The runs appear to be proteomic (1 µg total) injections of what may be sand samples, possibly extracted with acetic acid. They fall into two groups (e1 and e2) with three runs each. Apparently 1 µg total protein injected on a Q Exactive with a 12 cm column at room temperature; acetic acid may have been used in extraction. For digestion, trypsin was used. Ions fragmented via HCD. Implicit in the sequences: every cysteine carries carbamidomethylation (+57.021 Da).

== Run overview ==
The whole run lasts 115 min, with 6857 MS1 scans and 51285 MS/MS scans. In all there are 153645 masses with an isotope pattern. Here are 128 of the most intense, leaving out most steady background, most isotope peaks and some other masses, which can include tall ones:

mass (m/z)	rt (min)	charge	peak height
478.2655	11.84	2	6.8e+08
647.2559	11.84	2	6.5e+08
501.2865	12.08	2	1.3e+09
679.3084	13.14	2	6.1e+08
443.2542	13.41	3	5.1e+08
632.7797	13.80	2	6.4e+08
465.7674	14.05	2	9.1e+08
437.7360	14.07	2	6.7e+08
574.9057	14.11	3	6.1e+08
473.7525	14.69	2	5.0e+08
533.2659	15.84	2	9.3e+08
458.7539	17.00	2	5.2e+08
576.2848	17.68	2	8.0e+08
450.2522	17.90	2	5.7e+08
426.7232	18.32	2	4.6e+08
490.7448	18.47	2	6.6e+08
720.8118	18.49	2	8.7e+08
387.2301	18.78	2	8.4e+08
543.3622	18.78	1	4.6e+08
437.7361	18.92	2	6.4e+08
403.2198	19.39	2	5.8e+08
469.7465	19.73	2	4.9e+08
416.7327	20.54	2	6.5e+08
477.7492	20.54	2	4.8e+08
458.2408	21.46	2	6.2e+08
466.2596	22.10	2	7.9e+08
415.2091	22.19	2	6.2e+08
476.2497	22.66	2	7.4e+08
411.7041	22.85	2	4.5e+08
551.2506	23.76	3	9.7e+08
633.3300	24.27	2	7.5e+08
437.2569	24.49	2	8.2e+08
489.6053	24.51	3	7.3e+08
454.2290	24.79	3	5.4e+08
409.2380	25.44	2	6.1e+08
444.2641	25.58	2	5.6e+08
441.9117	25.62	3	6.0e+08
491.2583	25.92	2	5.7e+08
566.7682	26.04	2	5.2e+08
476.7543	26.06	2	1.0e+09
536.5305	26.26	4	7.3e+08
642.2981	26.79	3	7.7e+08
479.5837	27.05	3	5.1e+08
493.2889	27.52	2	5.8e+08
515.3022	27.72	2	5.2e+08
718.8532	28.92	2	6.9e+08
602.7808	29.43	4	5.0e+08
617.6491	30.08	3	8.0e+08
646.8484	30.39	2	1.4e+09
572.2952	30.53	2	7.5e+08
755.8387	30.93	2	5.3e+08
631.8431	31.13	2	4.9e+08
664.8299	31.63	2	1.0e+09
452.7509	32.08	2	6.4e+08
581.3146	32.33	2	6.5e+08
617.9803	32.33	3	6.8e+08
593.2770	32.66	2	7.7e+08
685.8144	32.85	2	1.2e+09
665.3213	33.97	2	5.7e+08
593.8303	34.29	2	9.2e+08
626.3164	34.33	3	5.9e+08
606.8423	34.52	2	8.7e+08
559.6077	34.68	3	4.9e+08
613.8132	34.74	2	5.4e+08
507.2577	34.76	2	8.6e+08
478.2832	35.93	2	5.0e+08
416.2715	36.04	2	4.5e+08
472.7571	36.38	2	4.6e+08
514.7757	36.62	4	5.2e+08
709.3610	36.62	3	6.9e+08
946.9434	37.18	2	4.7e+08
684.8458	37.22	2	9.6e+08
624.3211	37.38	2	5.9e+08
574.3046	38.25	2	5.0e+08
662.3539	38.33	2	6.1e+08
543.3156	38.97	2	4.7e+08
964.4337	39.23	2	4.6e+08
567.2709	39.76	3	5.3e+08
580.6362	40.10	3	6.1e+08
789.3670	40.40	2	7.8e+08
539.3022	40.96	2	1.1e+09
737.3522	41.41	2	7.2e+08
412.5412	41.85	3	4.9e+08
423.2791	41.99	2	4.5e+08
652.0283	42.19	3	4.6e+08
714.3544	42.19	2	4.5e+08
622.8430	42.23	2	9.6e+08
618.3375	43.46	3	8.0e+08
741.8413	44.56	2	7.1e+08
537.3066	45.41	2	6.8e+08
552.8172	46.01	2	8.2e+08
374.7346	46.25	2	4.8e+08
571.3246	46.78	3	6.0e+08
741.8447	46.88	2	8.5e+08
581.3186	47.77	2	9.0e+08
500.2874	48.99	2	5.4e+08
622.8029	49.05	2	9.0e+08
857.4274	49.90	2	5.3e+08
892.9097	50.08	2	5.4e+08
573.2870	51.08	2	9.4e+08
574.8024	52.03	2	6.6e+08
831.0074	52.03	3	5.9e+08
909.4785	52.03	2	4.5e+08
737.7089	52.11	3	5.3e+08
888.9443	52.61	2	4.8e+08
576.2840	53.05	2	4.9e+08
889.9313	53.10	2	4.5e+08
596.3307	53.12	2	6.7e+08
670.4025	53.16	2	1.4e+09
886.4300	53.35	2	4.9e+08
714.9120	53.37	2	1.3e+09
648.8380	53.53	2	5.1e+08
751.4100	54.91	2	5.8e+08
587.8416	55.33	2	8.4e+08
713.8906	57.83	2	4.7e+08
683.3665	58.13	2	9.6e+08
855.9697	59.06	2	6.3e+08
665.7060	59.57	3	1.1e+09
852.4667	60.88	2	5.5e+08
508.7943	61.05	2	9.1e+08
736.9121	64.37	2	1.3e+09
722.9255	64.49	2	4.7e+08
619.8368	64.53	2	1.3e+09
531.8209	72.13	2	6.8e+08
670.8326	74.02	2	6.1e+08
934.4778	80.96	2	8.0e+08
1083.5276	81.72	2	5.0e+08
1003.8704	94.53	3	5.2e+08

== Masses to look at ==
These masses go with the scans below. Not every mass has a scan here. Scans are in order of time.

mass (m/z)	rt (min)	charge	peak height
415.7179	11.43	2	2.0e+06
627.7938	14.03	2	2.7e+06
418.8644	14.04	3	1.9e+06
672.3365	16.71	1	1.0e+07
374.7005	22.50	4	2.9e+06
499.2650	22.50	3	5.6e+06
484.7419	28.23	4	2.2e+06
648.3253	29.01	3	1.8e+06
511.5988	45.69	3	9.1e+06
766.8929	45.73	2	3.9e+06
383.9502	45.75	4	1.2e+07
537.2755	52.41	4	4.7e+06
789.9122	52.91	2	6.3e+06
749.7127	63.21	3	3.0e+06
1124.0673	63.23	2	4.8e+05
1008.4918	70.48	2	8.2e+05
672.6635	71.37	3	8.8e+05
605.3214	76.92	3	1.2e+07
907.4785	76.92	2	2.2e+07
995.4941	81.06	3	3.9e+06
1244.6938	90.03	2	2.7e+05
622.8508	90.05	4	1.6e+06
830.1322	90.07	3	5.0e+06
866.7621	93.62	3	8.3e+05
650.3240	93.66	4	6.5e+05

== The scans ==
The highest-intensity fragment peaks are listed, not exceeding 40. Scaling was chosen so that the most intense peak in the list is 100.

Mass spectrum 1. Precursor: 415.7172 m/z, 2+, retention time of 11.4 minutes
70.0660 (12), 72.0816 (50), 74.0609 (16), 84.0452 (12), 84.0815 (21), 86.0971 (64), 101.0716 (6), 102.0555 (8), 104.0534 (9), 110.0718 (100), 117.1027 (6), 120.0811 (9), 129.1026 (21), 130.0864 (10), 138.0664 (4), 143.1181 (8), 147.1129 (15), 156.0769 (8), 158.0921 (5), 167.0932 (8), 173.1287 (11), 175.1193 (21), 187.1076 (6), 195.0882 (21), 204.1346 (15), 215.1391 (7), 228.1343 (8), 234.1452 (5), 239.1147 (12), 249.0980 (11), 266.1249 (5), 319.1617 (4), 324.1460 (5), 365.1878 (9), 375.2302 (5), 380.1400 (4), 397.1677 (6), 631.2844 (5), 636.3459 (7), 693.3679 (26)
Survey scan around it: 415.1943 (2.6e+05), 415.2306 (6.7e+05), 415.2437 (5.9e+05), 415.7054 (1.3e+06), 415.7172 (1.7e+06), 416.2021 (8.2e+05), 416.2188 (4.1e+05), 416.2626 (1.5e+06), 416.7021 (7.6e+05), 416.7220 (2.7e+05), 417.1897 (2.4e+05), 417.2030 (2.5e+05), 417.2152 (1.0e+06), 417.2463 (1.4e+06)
Plausible peptides:
1. HGFNSIR (high, 98%)
Ions assigned:
70.0660 12 n/a
72.0816 50 n/a
74.0609 16 n/a
84.0452 12 n/a
84.0815 21 n/a
86.0971 64 immonium L/I
101.0716 6 n/a
102.0555 8 n/a
104.0534 9 n/a
110.0718 100 immonium H
117.1027 6 n/a
120.0811 9 immonium F
129.1026 21 n/a
130.0864 10 n/a
138.0664 4 n/a
143.1181 8 n/a
147.1129 15 n/a
156.0769 8 n/a
158.0921 5 y1-NH3
167.0932 8 a2
173.1287 11 n/a
175.1193 21 y1
187.1076 6 n/a
195.0882 21 b2
204.1346 15 n/a
215.1391 7 n/a
228.1343 8 n/a
234.1452 5 n/a
239.1147 12 n/a
249.0980 11 n/a
266.1249 5 n/a
319.1617 4 n/a
324.1460 5 b3-H2O
365.1878 9 n/a
375.2302 5 y3
380.1400 4 n/a
397.1677 6 n/a
631.2844 5 n/a
636.3459 7 y5
693.3679 26 y6

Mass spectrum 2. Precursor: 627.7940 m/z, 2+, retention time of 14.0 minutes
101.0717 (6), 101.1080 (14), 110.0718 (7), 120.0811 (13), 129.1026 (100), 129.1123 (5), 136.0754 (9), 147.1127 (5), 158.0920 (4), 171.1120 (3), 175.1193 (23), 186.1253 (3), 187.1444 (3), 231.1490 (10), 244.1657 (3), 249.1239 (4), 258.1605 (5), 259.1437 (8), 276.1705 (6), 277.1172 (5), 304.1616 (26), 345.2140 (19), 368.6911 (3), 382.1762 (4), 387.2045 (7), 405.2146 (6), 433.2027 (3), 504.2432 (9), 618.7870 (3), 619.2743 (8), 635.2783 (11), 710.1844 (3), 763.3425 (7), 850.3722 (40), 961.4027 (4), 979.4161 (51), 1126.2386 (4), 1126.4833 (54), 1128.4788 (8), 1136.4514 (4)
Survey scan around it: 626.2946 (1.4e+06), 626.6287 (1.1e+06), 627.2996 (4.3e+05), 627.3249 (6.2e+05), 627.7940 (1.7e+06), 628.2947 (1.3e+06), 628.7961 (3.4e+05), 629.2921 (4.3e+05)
Plausible peptides:
1. KFESQMAEER (high, 99%)
Ions assigned:
101.0717 6 immonium Q
101.1080 14 a1
110.0718 7 n/a
120.0811 13 immonium F
129.1026 100 n/a
129.1123 5 immonium R
136.0754 9 n/a
147.1127 5 n/a
158.0920 4 y1-NH3
171.1120 3 n/a
175.1193 23 y1
186.1253 3 n/a
187.1444 3 n/a
231.1490 10 n/a
244.1657 3 n/a
249.1239 4 internal FE-CO
258.1605 5 b2-H2O
259.1437 8 b2-NH3
276.1705 6 b2
277.1172 5 internal FE
304.1616 26 y2
345.2140 19 n/a
368.6911 3 n/a
382.1762 4 y6 2+
387.2045 7 b3-H2O
405.2146 6 b3
433.2027 3 y3
504.2432 9 y4
618.7870 3 p-H2O 2+
619.2743 8 p-NH3 2+
635.2783 11 y5
710.1844 3 n/a
763.3425 7 y6
850.3722 40 y7
961.4027 4 y8-H2O
979.4161 51 y8
1126.2386 4 n/a
1126.4833 54 y9
1128.4788 8 n/a
1136.4514 4 n/a

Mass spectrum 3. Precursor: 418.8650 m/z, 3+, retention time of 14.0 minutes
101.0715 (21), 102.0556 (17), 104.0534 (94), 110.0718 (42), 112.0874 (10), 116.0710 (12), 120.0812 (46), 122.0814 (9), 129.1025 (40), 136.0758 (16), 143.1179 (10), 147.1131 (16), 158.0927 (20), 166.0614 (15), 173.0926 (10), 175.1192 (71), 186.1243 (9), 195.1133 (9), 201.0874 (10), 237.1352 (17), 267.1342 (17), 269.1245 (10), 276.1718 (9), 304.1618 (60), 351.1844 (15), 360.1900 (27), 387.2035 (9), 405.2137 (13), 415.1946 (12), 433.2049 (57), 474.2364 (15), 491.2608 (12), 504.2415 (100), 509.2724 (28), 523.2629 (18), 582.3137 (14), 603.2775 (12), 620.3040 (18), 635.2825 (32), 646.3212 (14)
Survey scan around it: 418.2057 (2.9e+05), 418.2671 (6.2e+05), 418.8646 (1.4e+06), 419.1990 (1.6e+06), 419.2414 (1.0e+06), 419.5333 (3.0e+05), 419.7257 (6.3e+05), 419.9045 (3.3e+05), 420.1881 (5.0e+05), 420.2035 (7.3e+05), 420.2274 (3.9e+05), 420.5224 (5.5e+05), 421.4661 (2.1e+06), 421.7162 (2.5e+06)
The same neutral mass as scan 2, in a different charge state and at about the same time. Recurring here: that scan's b2, b3, y1, y2, y3, y4 and y5.
Plausible peptides:
1. KFESQMAEER (high, 99%)
Ions assigned:
101.0715 21 immonium Q
102.0556 17 immonium E
104.0534 94 immonium M
110.0718 42 n/a
112.0874 10 immonium R-NH3
116.0710 12 n/a
120.0812 46 immonium F
122.0814 9 n/a
129.1025 40 n/a
136.0758 16 n/a
143.1179 10 n/a
147.1131 16 n/a
158.0927 20 y1-NH3
166.0614 15 n/a
173.0926 10 internal AE-CO
175.1192 71 y1
186.1243 9 n/a
195.1133 9 n/a
201.0874 10 internal AE
237.1352 17 n/a
267.1342 17 n/a
269.1245 10 n/a
276.1718 9 b2
304.1618 60 y2
351.1844 15 n/a
360.1900 27 n/a
387.2035 9 b3-H2O
405.2137 13 b3
415.1946 12 y3-H2O
433.2049 57 y3
474.2364 15 b4-H2O
491.2608 12 n/a
504.2415 100 y4
509.2724 28 n/a
523.2629 18 n/a
582.3137 14 n/a
603.2775 12 b5-NH3
620.3040 18 b5
635.2825 32 y5
646.3212 14 n/a

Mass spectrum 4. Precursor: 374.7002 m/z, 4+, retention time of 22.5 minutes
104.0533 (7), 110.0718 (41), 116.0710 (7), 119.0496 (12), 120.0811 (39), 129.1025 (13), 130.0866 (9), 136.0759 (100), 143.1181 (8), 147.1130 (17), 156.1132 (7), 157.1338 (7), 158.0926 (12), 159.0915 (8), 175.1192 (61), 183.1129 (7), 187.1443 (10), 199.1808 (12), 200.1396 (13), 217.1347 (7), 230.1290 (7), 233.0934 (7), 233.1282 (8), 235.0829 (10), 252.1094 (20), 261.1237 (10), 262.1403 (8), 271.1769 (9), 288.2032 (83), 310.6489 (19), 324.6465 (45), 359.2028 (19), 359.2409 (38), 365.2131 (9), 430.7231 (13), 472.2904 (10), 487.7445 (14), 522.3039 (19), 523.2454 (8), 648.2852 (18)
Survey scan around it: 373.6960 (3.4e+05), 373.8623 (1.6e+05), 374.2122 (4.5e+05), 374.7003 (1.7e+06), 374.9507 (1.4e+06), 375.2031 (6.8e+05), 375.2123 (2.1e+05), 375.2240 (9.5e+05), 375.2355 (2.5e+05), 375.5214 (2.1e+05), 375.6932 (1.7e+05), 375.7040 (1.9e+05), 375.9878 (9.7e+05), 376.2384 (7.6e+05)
Plausible peptides:
1. NHTGTHVLNYALR (high, 99%)
Ions assigned:
104.0533 7 n/a
110.0718 41 immonium H
116.0710 7 n/a
119.0496 12 n/a
120.0811 39 n/a
129.1025 13 n/a
130.0866 9 n/a
136.0759 100 immonium Y
143.1181 8 n/a
147.1130 17 n/a
156.1132 7 n/a
157.1338 7 n/a
158.0926 12 y1-NH3
159.0915 8 n/a
175.1192 61 y1
183.1129 7 n/a
187.1443 10 n/a
199.1808 12 n/a
200.1396 13 n/a
217.1347 7 n/a
230.1290 7 n/a
233.0934 7 n/a
233.1282 8 n/a
235.0829 10 b2-NH3
252.1094 20 b2
261.1237 10 n/a
262.1403 8 n/a
271.1769 9 y2-NH3
288.2032 83 y2
310.6489 19 n/a
324.6465 45 b6 2+
359.2028 19 n/a
359.2409 38 y3
365.2131 9 n/a
430.7231 13 b8 2+
472.2904 10 n/a
487.7445 14 b9 2+
522.3039 19 y4
523.2454 8 n/a
648.2852 18 b6

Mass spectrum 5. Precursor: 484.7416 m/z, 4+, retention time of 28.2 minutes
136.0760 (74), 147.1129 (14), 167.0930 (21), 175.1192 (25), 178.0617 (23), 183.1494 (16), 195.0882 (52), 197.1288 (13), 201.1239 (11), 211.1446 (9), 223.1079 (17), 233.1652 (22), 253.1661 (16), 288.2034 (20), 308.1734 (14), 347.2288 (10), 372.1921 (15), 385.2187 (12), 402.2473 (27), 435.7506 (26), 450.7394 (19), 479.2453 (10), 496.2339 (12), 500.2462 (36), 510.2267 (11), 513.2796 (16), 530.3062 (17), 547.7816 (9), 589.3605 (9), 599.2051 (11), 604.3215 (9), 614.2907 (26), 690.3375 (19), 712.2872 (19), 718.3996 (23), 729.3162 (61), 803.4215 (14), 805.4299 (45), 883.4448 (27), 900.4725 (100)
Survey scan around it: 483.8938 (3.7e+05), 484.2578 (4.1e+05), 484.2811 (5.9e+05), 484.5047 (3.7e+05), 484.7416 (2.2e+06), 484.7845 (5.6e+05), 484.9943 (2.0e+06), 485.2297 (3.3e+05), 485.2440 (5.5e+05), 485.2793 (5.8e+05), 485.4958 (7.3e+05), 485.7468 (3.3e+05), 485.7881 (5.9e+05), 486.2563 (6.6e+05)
Plausible peptides:
1. IRDDNDLGHPLCQNLR (high, 99%)
Ions assigned:
136.0760 74 n/a
147.1129 14 n/a
167.0930 21 internal GH-CO
175.1192 25 y1
178.0617 23 n/a
183.1494 16 internal PL-CO
195.0882 52 internal GH
197.1288 13 n/a
201.1239 11 n/a
211.1446 9 internal PL
223.1079 17 n/a
233.1652 22 n/a
253.1661 16 b2-NH3
288.2034 20 y2
308.1734 14 internal LGH
347.2288 10 n/a
372.1921 15 n/a
385.2187 12 b3
402.2473 27 y3
435.7506 26 n/a
450.7394 19 y7 2+
479.2453 10 n/a
496.2339 12 n/a
500.2462 36 b4
510.2267 11 b9-NH3 2+
513.2796 16 y4-NH3
530.3062 17 y4
547.7816 9 y9 2+
589.3605 9 n/a
599.2051 11 n/a
604.3215 9 y10 2+
614.2907 26 b5
690.3375 19 y5
712.2872 19 b6-NH3
718.3996 23 n/a
729.3162 61 b6
803.4215 14 y6
805.4299 45 n/a
883.4448 27 y7-NH3
900.4725 100 y7

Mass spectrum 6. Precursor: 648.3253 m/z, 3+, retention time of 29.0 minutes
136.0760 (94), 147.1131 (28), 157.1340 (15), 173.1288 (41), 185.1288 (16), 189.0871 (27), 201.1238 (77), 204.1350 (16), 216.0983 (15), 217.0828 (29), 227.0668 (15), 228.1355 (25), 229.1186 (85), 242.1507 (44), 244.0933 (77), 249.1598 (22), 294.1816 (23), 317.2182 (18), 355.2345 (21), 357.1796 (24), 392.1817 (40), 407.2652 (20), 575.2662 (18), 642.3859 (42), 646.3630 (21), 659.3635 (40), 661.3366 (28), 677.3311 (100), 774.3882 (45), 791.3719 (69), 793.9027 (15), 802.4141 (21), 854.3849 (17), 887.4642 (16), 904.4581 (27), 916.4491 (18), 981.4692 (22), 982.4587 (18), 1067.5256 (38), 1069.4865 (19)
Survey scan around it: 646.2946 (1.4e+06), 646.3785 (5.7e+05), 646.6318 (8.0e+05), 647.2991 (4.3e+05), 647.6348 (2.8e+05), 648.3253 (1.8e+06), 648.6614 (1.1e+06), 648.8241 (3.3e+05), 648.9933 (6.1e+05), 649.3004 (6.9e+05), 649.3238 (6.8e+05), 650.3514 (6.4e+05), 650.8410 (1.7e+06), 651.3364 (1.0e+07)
Plausible peptides:
1. DQLLNTQNELN[Deamidated]GANNRK (fairly high, 90%)
Ions assigned:
136.0760 94 n/a
147.1131 28 y1
157.1340 15 n/a
173.1288 41 n/a
185.1288 16 n/a
189.0871 27 n/a
201.1238 77 n/a
204.1350 16 n/a
216.0983 15 a2
217.0828 29 n/a
227.0668 15 b2-NH3
228.1355 25 n/a
229.1186 85 n/a
242.1507 44 n/a
244.0933 77 b2
249.1598 22 n/a
294.1816 23 n/a
317.2182 18 n/a
355.2345 21 internal QLL
357.1796 24 b3
392.1817 40 n/a
407.2652 20 n/a
575.2662 18 n/a
642.3859 42 n/a
646.3630 21 n/a
659.3635 40 y6
661.3366 28 n/a
677.3311 100 n/a
774.3882 45 y7
791.3719 69 n/a
793.9027 15 y14 2+
802.4141 21 n/a
854.3849 17 n/a
887.4642 16 y8
904.4581 27 n/a
916.4491 18 n/a
981.4692 22 n/a
982.4587 18 n/a
1067.5256 38 n/a
1069.4865 19 n/a

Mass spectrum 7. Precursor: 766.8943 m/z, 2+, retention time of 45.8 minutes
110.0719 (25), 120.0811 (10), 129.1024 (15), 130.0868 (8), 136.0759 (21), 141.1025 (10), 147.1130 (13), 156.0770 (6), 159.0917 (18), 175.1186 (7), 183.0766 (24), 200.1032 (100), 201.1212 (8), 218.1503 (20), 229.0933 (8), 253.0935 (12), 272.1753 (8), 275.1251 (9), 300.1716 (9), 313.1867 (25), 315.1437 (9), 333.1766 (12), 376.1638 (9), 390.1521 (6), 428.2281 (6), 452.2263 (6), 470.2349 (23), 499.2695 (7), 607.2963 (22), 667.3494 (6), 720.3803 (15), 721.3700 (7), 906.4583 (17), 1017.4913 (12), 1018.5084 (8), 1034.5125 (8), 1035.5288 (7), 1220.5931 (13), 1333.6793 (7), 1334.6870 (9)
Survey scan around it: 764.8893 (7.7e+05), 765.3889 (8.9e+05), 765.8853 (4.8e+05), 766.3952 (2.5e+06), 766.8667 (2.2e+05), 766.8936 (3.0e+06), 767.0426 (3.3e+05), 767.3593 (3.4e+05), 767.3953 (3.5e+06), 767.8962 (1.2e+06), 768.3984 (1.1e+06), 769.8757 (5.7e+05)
Plausible peptides:
1. AQLWQWLHHDAK (high, 99%)
Ions assigned:
110.0719 25 immonium H
120.0811 10 n/a
129.1024 15 y1-H2O
130.0868 8 y1-NH3
136.0759 21 n/a
141.1025 10 n/a
147.1130 13 y1
156.0770 6 n/a
159.0917 18 immonium W
175.1186 7 n/a
183.0766 24 b2-NH3
200.1032 100 b2
201.1212 8 y2-NH3
218.1503 20 y2
229.0933 8 n/a
253.0935 12 internal HD
272.1753 8 internal LW-CO
275.1251 9 internal HH
300.1716 9 internal LW
313.1867 25 b3
315.1437 9 internal WQ
333.1766 12 y3
376.1638 9 n/a
390.1521 6 internal HHD
428.2281 6 internal QLW
452.2263 6 y4-H2O
470.2349 23 y4
499.2695 7 b4
607.2963 22 y5
667.3494 6 y10 2+
720.3803 15 y6
721.3700 7 n/a
906.4583 17 y7
1017.4913 12 y8-NH3
1018.5084 8 n/a
1034.5125 8 y8
1035.5288 7 n/a
1220.5931 13 y9
1333.6793 7 y10
1334.6870 9 y10 isotope

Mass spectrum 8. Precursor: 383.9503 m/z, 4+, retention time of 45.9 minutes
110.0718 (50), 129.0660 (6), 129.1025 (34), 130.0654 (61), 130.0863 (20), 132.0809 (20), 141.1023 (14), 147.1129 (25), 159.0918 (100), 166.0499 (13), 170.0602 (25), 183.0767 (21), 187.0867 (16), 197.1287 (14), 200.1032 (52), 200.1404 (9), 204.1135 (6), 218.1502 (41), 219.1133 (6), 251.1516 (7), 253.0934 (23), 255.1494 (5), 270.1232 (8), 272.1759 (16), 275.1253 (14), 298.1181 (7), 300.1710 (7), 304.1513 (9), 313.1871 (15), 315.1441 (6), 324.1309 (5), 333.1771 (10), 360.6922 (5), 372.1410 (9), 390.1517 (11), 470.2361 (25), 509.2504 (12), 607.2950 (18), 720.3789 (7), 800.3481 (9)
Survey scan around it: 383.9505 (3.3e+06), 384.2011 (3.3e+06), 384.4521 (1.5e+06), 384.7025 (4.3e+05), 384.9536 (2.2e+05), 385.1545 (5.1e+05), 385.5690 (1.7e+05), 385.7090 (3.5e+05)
Same neutral mass as scan 7, in a different charge state and at about the same time. Recurring here: that scan's b2, b3, y1, y2, y3, y4, y5 and y6.
Plausible peptides:
1. AQLWQWLHHDAK (high, 99%)
Ions assigned:
110.0718 50 immonium H
129.0660 6 n/a
129.1025 34 y1-H2O
130.0654 61 n/a
130.0863 20 y1-NH3
132.0809 20 n/a
141.1023 14 n/a
147.1129 25 y1
159.0918 100 immonium W
166.0499 13 n/a
170.0602 25 n/a
183.0767 21 b2-NH3
187.0867 16 n/a
197.1287 14 n/a
200.1032 52 b2
200.1404 9 y2-H2O
204.1135 6 n/a
218.1502 41 y2
219.1133 6 n/a
251.1516 7 internal LH
253.0934 23 internal HD
255.1494 5 n/a
270.1232 8 n/a
272.1759 16 internal LW-CO
275.1253 14 internal HH
298.1181 7 n/a
300.1710 7 internal LW
304.1513 9 y5 2+
313.1871 15 b3
315.1441 6 internal WQ
324.1309 5 internal HDA
333.1771 10 y3
360.6922 5 y6 2+
372.1410 9 n/a
390.1517 11 internal HHD
470.2361 25 y4
509.2504 12 y8-NH3 2+
607.2950 18 y5
720.3789 7 y6
800.3481 9 n/a

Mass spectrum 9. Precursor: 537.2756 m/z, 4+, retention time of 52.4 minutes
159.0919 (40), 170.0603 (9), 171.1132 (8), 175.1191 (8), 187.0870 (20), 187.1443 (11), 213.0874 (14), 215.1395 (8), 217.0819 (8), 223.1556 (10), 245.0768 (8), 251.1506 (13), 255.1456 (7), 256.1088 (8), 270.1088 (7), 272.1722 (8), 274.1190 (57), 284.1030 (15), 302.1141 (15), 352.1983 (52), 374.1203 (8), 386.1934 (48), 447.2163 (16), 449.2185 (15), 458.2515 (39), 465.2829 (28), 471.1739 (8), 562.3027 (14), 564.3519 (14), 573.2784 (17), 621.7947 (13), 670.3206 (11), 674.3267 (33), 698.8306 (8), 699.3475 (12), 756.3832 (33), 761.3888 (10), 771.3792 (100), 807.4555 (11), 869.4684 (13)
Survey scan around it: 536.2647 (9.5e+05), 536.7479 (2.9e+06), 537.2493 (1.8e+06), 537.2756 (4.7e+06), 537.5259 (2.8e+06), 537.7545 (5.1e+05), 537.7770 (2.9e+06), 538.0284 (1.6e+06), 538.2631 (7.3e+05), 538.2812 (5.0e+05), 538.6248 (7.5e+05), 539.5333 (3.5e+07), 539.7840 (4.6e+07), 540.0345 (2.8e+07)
Plausible peptides:
1. TIHIVWGPDEEIGHINGMK (high, 99%)
Ions assigned:
159.0919 40 immonium W
170.0603 9 n/a
171.1132 8 n/a
175.1191 8 n/a
187.0870 20 n/a
187.1443 11 a2
213.0874 14 n/a
215.1395 8 b2
217.0819 8 n/a
223.1556 10 n/a
245.0768 8 n/a
251.1506 13 n/a
255.1456 7 n/a
256.1088 8 n/a
270.1088 7 internal GPD
272.1722 8 n/a
274.1190 57 n/a
284.1030 15 n/a
302.1141 15 n/a
352.1983 52 b3
374.1203 8 internal DEE
386.1934 48 n/a
447.2163 16 y12 3+
449.2185 15 y4
458.2515 39 n/a
465.2829 28 b4
471.1739 8 internal PDEE
562.3027 14 y5
564.3519 14 b5
573.2784 17 n/a
621.7947 13 y11 2+
670.3206 11 y12 2+
674.3267 33 n/a
698.8306 8 y13 2+
699.3475 12 n/a
756.3832 33 y7
761.3888 10 n/a
771.3792 100 n/a
807.4555 11 b7
869.4684 13 y8
Likely also present: DWPTDWPR (2+), giving 175.1191 = y1, 272.1722 = y2, 302.1141 = b2, 458.2515 = y3, 573.2784 = y4, 674.3267 = y5, 771.3792 = y6

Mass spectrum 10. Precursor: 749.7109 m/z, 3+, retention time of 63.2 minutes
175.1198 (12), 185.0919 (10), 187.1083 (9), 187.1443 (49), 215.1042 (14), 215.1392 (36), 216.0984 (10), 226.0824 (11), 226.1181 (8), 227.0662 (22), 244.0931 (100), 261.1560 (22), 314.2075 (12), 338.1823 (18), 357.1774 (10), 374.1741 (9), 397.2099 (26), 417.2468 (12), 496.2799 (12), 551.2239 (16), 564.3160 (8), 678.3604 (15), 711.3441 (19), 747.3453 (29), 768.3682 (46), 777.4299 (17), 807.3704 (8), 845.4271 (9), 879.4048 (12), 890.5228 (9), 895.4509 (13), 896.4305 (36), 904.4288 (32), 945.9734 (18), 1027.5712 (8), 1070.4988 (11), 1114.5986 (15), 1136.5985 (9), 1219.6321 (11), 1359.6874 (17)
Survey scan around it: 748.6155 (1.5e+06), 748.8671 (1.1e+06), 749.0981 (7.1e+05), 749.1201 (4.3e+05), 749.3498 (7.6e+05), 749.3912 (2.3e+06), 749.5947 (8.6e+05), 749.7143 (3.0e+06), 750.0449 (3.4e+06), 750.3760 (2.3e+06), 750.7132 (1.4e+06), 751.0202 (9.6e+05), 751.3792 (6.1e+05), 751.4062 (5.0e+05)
Plausible peptides:
1. DQITTTEVNMSHIVNFGVNK (high, 99%)
Ions assigned:
175.1198 12 n/a
185.0919 10 n/a
187.1083 9 n/a
187.1443 49 internal IT-CO
215.1042 14 n/a
215.1392 36 internal IT
216.0984 10 a2
226.0824 11 b2-H2O
226.1181 8 n/a
227.0662 22 b2-NH3
244.0931 100 b2
261.1560 22 y2
314.2075 12 n/a
338.1823 18 internal SHI
357.1774 10 b3
374.1741 9 n/a
397.2099 26 n/a
417.2468 12 y4
496.2799 12 n/a
551.2239 16 n/a
564.3160 8 y5
678.3604 15 y6
711.3441 19 n/a
747.3453 29 n/a
768.3682 46 n/a
777.4299 17 y7
807.3704 8 n/a
845.4271 9 n/a
879.4048 12 n/a
890.5228 9 n/a
895.4509 13 y16 2+
896.4305 36 n/a
904.4288 32 n/a
945.9734 18 y17 2+
1027.5712 8 y9
1070.4988 11 n/a
1114.5986 15 y10
1136.5985 9 n/a
1219.6321 11 n/a
1359.6874 17 y12

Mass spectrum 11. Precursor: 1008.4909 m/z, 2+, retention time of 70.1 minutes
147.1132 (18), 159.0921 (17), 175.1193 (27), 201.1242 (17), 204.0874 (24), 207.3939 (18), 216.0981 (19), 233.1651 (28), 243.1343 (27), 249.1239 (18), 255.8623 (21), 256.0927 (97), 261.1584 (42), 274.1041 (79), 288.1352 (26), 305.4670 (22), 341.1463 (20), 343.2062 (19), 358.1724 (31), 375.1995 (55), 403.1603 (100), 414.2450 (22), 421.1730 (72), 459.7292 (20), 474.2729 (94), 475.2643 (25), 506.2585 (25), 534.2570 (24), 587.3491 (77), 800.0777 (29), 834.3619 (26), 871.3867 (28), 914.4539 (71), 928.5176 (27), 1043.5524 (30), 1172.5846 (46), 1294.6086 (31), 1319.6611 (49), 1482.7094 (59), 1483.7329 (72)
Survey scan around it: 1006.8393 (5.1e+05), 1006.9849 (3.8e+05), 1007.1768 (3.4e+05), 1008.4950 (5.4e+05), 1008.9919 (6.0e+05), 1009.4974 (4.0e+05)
Plausible peptides:
1. DGTFIYFEDNAGVIVNNK (high, 99%)
Ions assigned:
147.1132 18 y1
159.0921 17 n/a
175.1193 27 n/a
201.1242 17 n/a
204.0874 24 n/a
207.3939 18 n/a
216.0981 19 n/a
233.1651 28 n/a
243.1343 27 n/a
249.1239 18 internal TF
255.8623 21 n/a
256.0927 97 b3-H2O
261.1584 42 y2
274.1041 79 b3
288.1352 26 n/a
305.4670 22 n/a
341.1463 20 n/a
343.2062 19 n/a
358.1724 31 y3-NH3
375.1995 55 y3
403.1603 100 b4-H2O
414.2450 22 n/a
421.1730 72 b4
459.7292 20 n/a
474.2729 94 y4
475.2643 25 n/a
506.2585 25 a5
534.2570 24 b5
587.3491 77 y5
800.0777 29 n/a
834.3619 26 n/a
871.3867 28 n/a
914.4539 71 n/a
928.5176 27 y9
1043.5524 30 y10
1172.5846 46 y11
1294.6086 31 n/a
1319.6611 49 y12
1482.7094 59 y13
1483.7329 72 n/a

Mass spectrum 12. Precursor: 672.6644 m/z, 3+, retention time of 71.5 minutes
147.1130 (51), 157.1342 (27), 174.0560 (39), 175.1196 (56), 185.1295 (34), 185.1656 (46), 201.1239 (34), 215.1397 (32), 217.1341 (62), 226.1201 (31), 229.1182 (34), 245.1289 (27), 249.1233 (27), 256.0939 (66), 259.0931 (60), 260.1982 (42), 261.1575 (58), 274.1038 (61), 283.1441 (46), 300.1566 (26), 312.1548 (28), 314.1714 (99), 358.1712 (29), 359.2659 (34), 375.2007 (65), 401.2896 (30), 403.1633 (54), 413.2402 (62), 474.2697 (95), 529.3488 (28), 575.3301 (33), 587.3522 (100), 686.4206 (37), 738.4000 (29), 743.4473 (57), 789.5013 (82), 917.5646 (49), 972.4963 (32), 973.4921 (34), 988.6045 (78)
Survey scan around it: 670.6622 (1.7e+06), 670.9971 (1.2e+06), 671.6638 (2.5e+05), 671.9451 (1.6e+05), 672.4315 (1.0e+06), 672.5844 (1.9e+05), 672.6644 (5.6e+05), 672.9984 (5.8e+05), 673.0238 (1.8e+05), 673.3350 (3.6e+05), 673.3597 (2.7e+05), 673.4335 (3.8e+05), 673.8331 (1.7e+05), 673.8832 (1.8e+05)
The same neutral mass as scan 11, at another charge. Shared peaks include that scan's b3, y1, y2, y3, y4 and y5.
Plausible peptides:
1. DGTFIYFEDNAGVIVNNK (fairly high, 90%)
Ions assigned:
147.1130 51 y1
157.1342 27 n/a
174.0560 39 n/a
175.1196 56 n/a
185.1295 34 n/a
185.1656 46 n/a
201.1239 34 n/a
215.1397 32 n/a
217.1341 62 n/a
226.1201 31 n/a
229.1182 34 n/a
245.1289 27 n/a
249.1233 27 n/a
256.0939 66 b3-H2O
259.0931 60 n/a
260.1982 42 n/a
261.1575 58 y2
274.1038 61 b3
283.1441 46 n/a
300.1566 26 n/a
312.1548 28 n/a
314.1714 99 n/a
358.1712 29 y3-NH3
359.2659 34 n/a
375.2007 65 y3
401.2896 30 n/a
403.1633 54 b4-H2O
413.2402 62 n/a
474.2697 95 y4
529.3488 28 n/a
575.3301 33 n/a
587.3522 100 y5
686.4206 37 y6
738.4000 29 n/a
743.4473 57 y7
789.5013 82 n/a
917.5646 49 n/a
972.4963 32 n/a
973.4921 34 n/a
988.6045 78 n/a

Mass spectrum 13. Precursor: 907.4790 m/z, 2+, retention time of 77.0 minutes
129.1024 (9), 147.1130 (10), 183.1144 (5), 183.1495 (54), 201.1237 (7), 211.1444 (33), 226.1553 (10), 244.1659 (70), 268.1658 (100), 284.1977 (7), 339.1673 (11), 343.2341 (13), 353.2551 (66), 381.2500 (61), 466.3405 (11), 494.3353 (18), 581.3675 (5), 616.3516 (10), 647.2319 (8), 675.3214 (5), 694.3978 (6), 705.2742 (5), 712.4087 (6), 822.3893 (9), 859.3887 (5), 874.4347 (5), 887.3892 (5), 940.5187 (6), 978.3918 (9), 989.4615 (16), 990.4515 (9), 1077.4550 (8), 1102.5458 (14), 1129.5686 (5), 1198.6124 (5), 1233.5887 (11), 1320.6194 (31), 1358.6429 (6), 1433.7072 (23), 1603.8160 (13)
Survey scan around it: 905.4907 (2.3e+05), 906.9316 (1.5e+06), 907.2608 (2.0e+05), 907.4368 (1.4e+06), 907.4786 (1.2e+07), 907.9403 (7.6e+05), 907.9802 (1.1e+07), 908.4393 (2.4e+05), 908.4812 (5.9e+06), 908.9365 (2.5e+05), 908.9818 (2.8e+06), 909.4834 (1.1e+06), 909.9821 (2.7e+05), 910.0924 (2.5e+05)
Plausible peptides:
1. PLGIISMLDEECIVPK (fairly high, 95%)
Ions assigned:
129.1024 9 y1-H2O
147.1130 10 y1
183.1144 5 internal IS-H2O
183.1495 54 a2
201.1237 7 internal IS
211.1444 33 b2
226.1553 10 y2-H2O
244.1659 70 y2
268.1658 100 b3
284.1977 7 internal LGI
339.1673 11 n/a
343.2341 13 y3
353.2551 66 a4
381.2500 61 b4
466.3405 11 a5
494.3353 18 b5
581.3675 5 b6
616.3516 10 y5
647.2319 8 n/a
675.3214 5 n/a
694.3978 6 b7-H2O
705.2742 5 n/a
712.4087 6 b7
822.3893 9 n/a
859.3887 5 n/a
874.4347 5 y7
887.3892 5 n/a
940.5187 6 b9
978.3918 9 n/a
989.4615 16 y8
990.4515 9 n/a
1077.4550 8 n/a
1102.5458 14 y9
1129.5686 5 n/a
1198.6124 5 b11
1233.5887 11 y10
1320.6194 31 y11
1358.6429 6 b12
1433.7072 23 y12
1603.8160 13 y14

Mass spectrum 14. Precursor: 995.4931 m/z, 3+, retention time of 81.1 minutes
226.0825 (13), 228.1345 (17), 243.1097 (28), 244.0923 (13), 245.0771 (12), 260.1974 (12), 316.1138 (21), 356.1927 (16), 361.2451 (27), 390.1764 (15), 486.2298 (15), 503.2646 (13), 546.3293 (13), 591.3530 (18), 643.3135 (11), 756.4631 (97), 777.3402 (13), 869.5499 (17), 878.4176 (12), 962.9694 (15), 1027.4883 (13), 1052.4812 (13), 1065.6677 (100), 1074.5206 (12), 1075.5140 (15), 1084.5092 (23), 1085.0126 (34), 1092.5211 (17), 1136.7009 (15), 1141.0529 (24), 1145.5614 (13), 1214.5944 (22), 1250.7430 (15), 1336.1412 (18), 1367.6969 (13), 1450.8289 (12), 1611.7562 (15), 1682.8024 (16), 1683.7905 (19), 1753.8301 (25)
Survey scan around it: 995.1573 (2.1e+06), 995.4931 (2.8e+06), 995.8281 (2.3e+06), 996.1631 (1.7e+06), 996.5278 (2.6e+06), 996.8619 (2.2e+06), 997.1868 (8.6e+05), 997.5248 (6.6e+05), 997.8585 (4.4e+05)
Plausible peptides:
1. TVINQFLDEAVAAEDFKQEEDMVTLK selected as M+1 (medium, 70%)
2. TVIN[Deamidated]QFLDEAVAAEDFKQEEDMVTLK (very low, 15%)
3. TVINQ[Deamidated]FLDEAVAAEDFKQEEDMVTLK (very low, 5%)
Ions assigned under the best match:
226.0825 13 n/a
228.1345 17 n/a
243.1097 28 n/a
244.0923 13 n/a
245.0771 12 n/a
260.1974 12 y2
316.1138 21 internal DEA
356.1927 16 internal INQ
361.2451 27 y3
390.1764 15 internal NQF
486.2298 15 n/a
503.2646 13 internal INQF
546.3293 13 n/a
591.3530 18 y5
643.3135 11 n/a
756.4631 97 n/a
777.3402 13 n/a
869.5499 17 n/a
878.4176 12 n/a
962.9694 15 n/a
1027.4883 13 n/a
1052.4812 13 n/a
1065.6677 100 n/a
1074.5206 12 y9-H2O
1075.5140 15 y9-NH3
1084.5092 23 y19 2+
1085.0126 34 y19 2+ isotope
1092.5211 17 y9
1136.7009 15 n/a
1141.0529 24 y20 2+
1145.5614 13 n/a
1214.5944 22 y21 2+
1250.7430 15 n/a
1336.1412 18 n/a
1367.6969 13 y11
1450.8289 12 n/a
1611.7562 15 y13
1682.8024 16 y14
1683.7905 19 n/a
1753.8301 25 y15

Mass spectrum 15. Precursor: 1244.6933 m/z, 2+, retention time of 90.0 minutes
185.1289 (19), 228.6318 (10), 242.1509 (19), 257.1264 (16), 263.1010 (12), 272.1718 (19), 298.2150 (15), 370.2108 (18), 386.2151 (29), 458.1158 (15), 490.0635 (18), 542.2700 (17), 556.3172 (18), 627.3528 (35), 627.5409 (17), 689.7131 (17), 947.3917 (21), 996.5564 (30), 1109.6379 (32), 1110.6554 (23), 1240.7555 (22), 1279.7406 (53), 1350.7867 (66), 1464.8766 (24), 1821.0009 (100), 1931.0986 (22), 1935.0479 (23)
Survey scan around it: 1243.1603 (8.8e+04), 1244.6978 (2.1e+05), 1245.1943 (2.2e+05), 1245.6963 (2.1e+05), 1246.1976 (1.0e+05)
Plausible peptides:
1. ALIQQNPEMLAAVLQQLAAVNPR (high, 99%)
Ions assigned:
185.1289 19 b2
228.6318 10 n/a
242.1509 19 internal IQ
257.1264 16 internal QQ
263.1010 12 n/a
272.1718 19 y2
298.2150 15 b3
370.2108 18 internal IQQ
386.2151 29 y3
458.1158 15 n/a
490.0635 18 n/a
542.2700 17 n/a
556.3172 18 y5
627.3528 35 y6
627.5409 17 n/a
689.7131 17 n/a
947.3917 21 n/a
996.5564 30 y9
1109.6379 32 y10
1110.6554 23 n/a
1240.7555 22 n/a
1279.7406 53 y12
1350.7867 66 y13
1464.8766 24 n/a
1821.0009 100 y17
1931.0986 22 n/a
1935.0479 23 y18

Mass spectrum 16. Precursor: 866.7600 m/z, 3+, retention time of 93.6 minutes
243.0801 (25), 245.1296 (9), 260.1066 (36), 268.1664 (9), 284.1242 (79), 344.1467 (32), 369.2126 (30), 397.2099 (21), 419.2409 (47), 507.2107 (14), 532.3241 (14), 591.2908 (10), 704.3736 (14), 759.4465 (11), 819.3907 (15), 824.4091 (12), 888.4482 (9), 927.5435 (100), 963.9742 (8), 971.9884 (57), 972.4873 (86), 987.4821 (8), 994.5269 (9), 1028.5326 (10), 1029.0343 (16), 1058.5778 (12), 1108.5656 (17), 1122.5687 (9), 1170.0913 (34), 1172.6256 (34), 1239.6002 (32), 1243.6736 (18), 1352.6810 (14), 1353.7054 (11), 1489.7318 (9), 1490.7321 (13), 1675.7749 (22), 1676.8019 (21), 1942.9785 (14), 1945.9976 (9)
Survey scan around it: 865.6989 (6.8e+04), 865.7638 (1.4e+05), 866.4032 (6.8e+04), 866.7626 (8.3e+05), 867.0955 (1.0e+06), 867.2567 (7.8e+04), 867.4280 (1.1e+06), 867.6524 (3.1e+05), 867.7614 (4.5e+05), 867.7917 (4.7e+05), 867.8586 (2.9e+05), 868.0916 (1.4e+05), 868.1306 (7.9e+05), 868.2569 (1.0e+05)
Plausible peptides:
1. MQPADIPAVGEHIMNGLYQIMNR (fairly high, 90%)
Ions assigned:
243.0801 25 b2-NH3
245.1296 9 n/a
260.1066 36 b2
268.1664 9 internal PAV
284.1242 79 internal PAD
344.1467 32 n/a
369.2126 30 n/a
397.2099 21 internal PADI
419.2409 47 n/a
507.2107 14 n/a
532.3241 14 n/a
591.2908 10 internal PAVGEH
704.3736 14 n/a
759.4465 11 n/a
819.3907 15 n/a
824.4091 12 b8
888.4482 9 n/a
927.5435 100 n/a
963.9742 8 n/a
971.9884 57 y17 2+
972.4873 86 y17 2+ isotope
987.4821 8 n/a
994.5269 9 y8
1028.5326 10 y18 2+
1029.0343 16 y18 2+ isotope
1058.5778 12 n/a
1108.5656 17 y9
1122.5687 9 n/a
1170.0913 34 y21 2+
1172.6256 34 n/a
1239.6002 32 y10
1243.6736 18 n/a
1352.6810 14 y11
1353.7054 11 n/a
1489.7318 9 y12
1490.7321 13 b14
1675.7749 22 y14
1676.8019 21 n/a
1942.9785 14 y17
1945.9976 9 n/a

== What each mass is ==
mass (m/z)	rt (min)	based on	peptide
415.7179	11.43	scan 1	HGFNSIR
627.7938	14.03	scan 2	KFESQMAEER
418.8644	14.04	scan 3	KFESQMAEER
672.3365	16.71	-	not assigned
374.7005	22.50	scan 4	NHTGTHVLNYALR
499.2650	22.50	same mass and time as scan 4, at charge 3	NHTGTHVLNYALR
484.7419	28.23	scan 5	IRDDNDLGHPLCQNLR
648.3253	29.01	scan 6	DQLLNTQNELN[Deamidated]GANNRK
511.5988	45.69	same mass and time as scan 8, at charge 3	AQLWQWLHHDAK
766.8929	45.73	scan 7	AQLWQWLHHDAK
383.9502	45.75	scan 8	AQLWQWLHHDAK
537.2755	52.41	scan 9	TIHIVWGPDEEIGHINGMK
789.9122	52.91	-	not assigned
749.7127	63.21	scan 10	DQITTTEVNMSHIVNFGVNK
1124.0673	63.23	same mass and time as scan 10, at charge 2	DQITTTEVNMSHIVNFGVNK
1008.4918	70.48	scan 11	DGTFIYFEDNAGVIVNNK
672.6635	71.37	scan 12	DGTFIYFEDNAGVIVNNK
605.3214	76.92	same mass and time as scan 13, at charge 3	PLGIISMLDEECIVPK
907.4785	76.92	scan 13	PLGIISMLDEECIVPK
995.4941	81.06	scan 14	TVINQFLDEAVAAEDFKQEEDMVTLK selected as M+1 (modification uncertain)
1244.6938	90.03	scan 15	ALIQQNPEMLAAVLQQLAAVNPR
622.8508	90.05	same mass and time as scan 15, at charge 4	ALIQQNPEMLAAVLQQLAAVNPR
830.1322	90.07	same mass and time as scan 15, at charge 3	ALIQQNPEMLAAVLQQLAAVNPR
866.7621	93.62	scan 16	MQPADIPAVGEHIMNGLYQIMNR
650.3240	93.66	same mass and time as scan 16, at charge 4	MQPADIPAVGEHIMNGLYQIMNR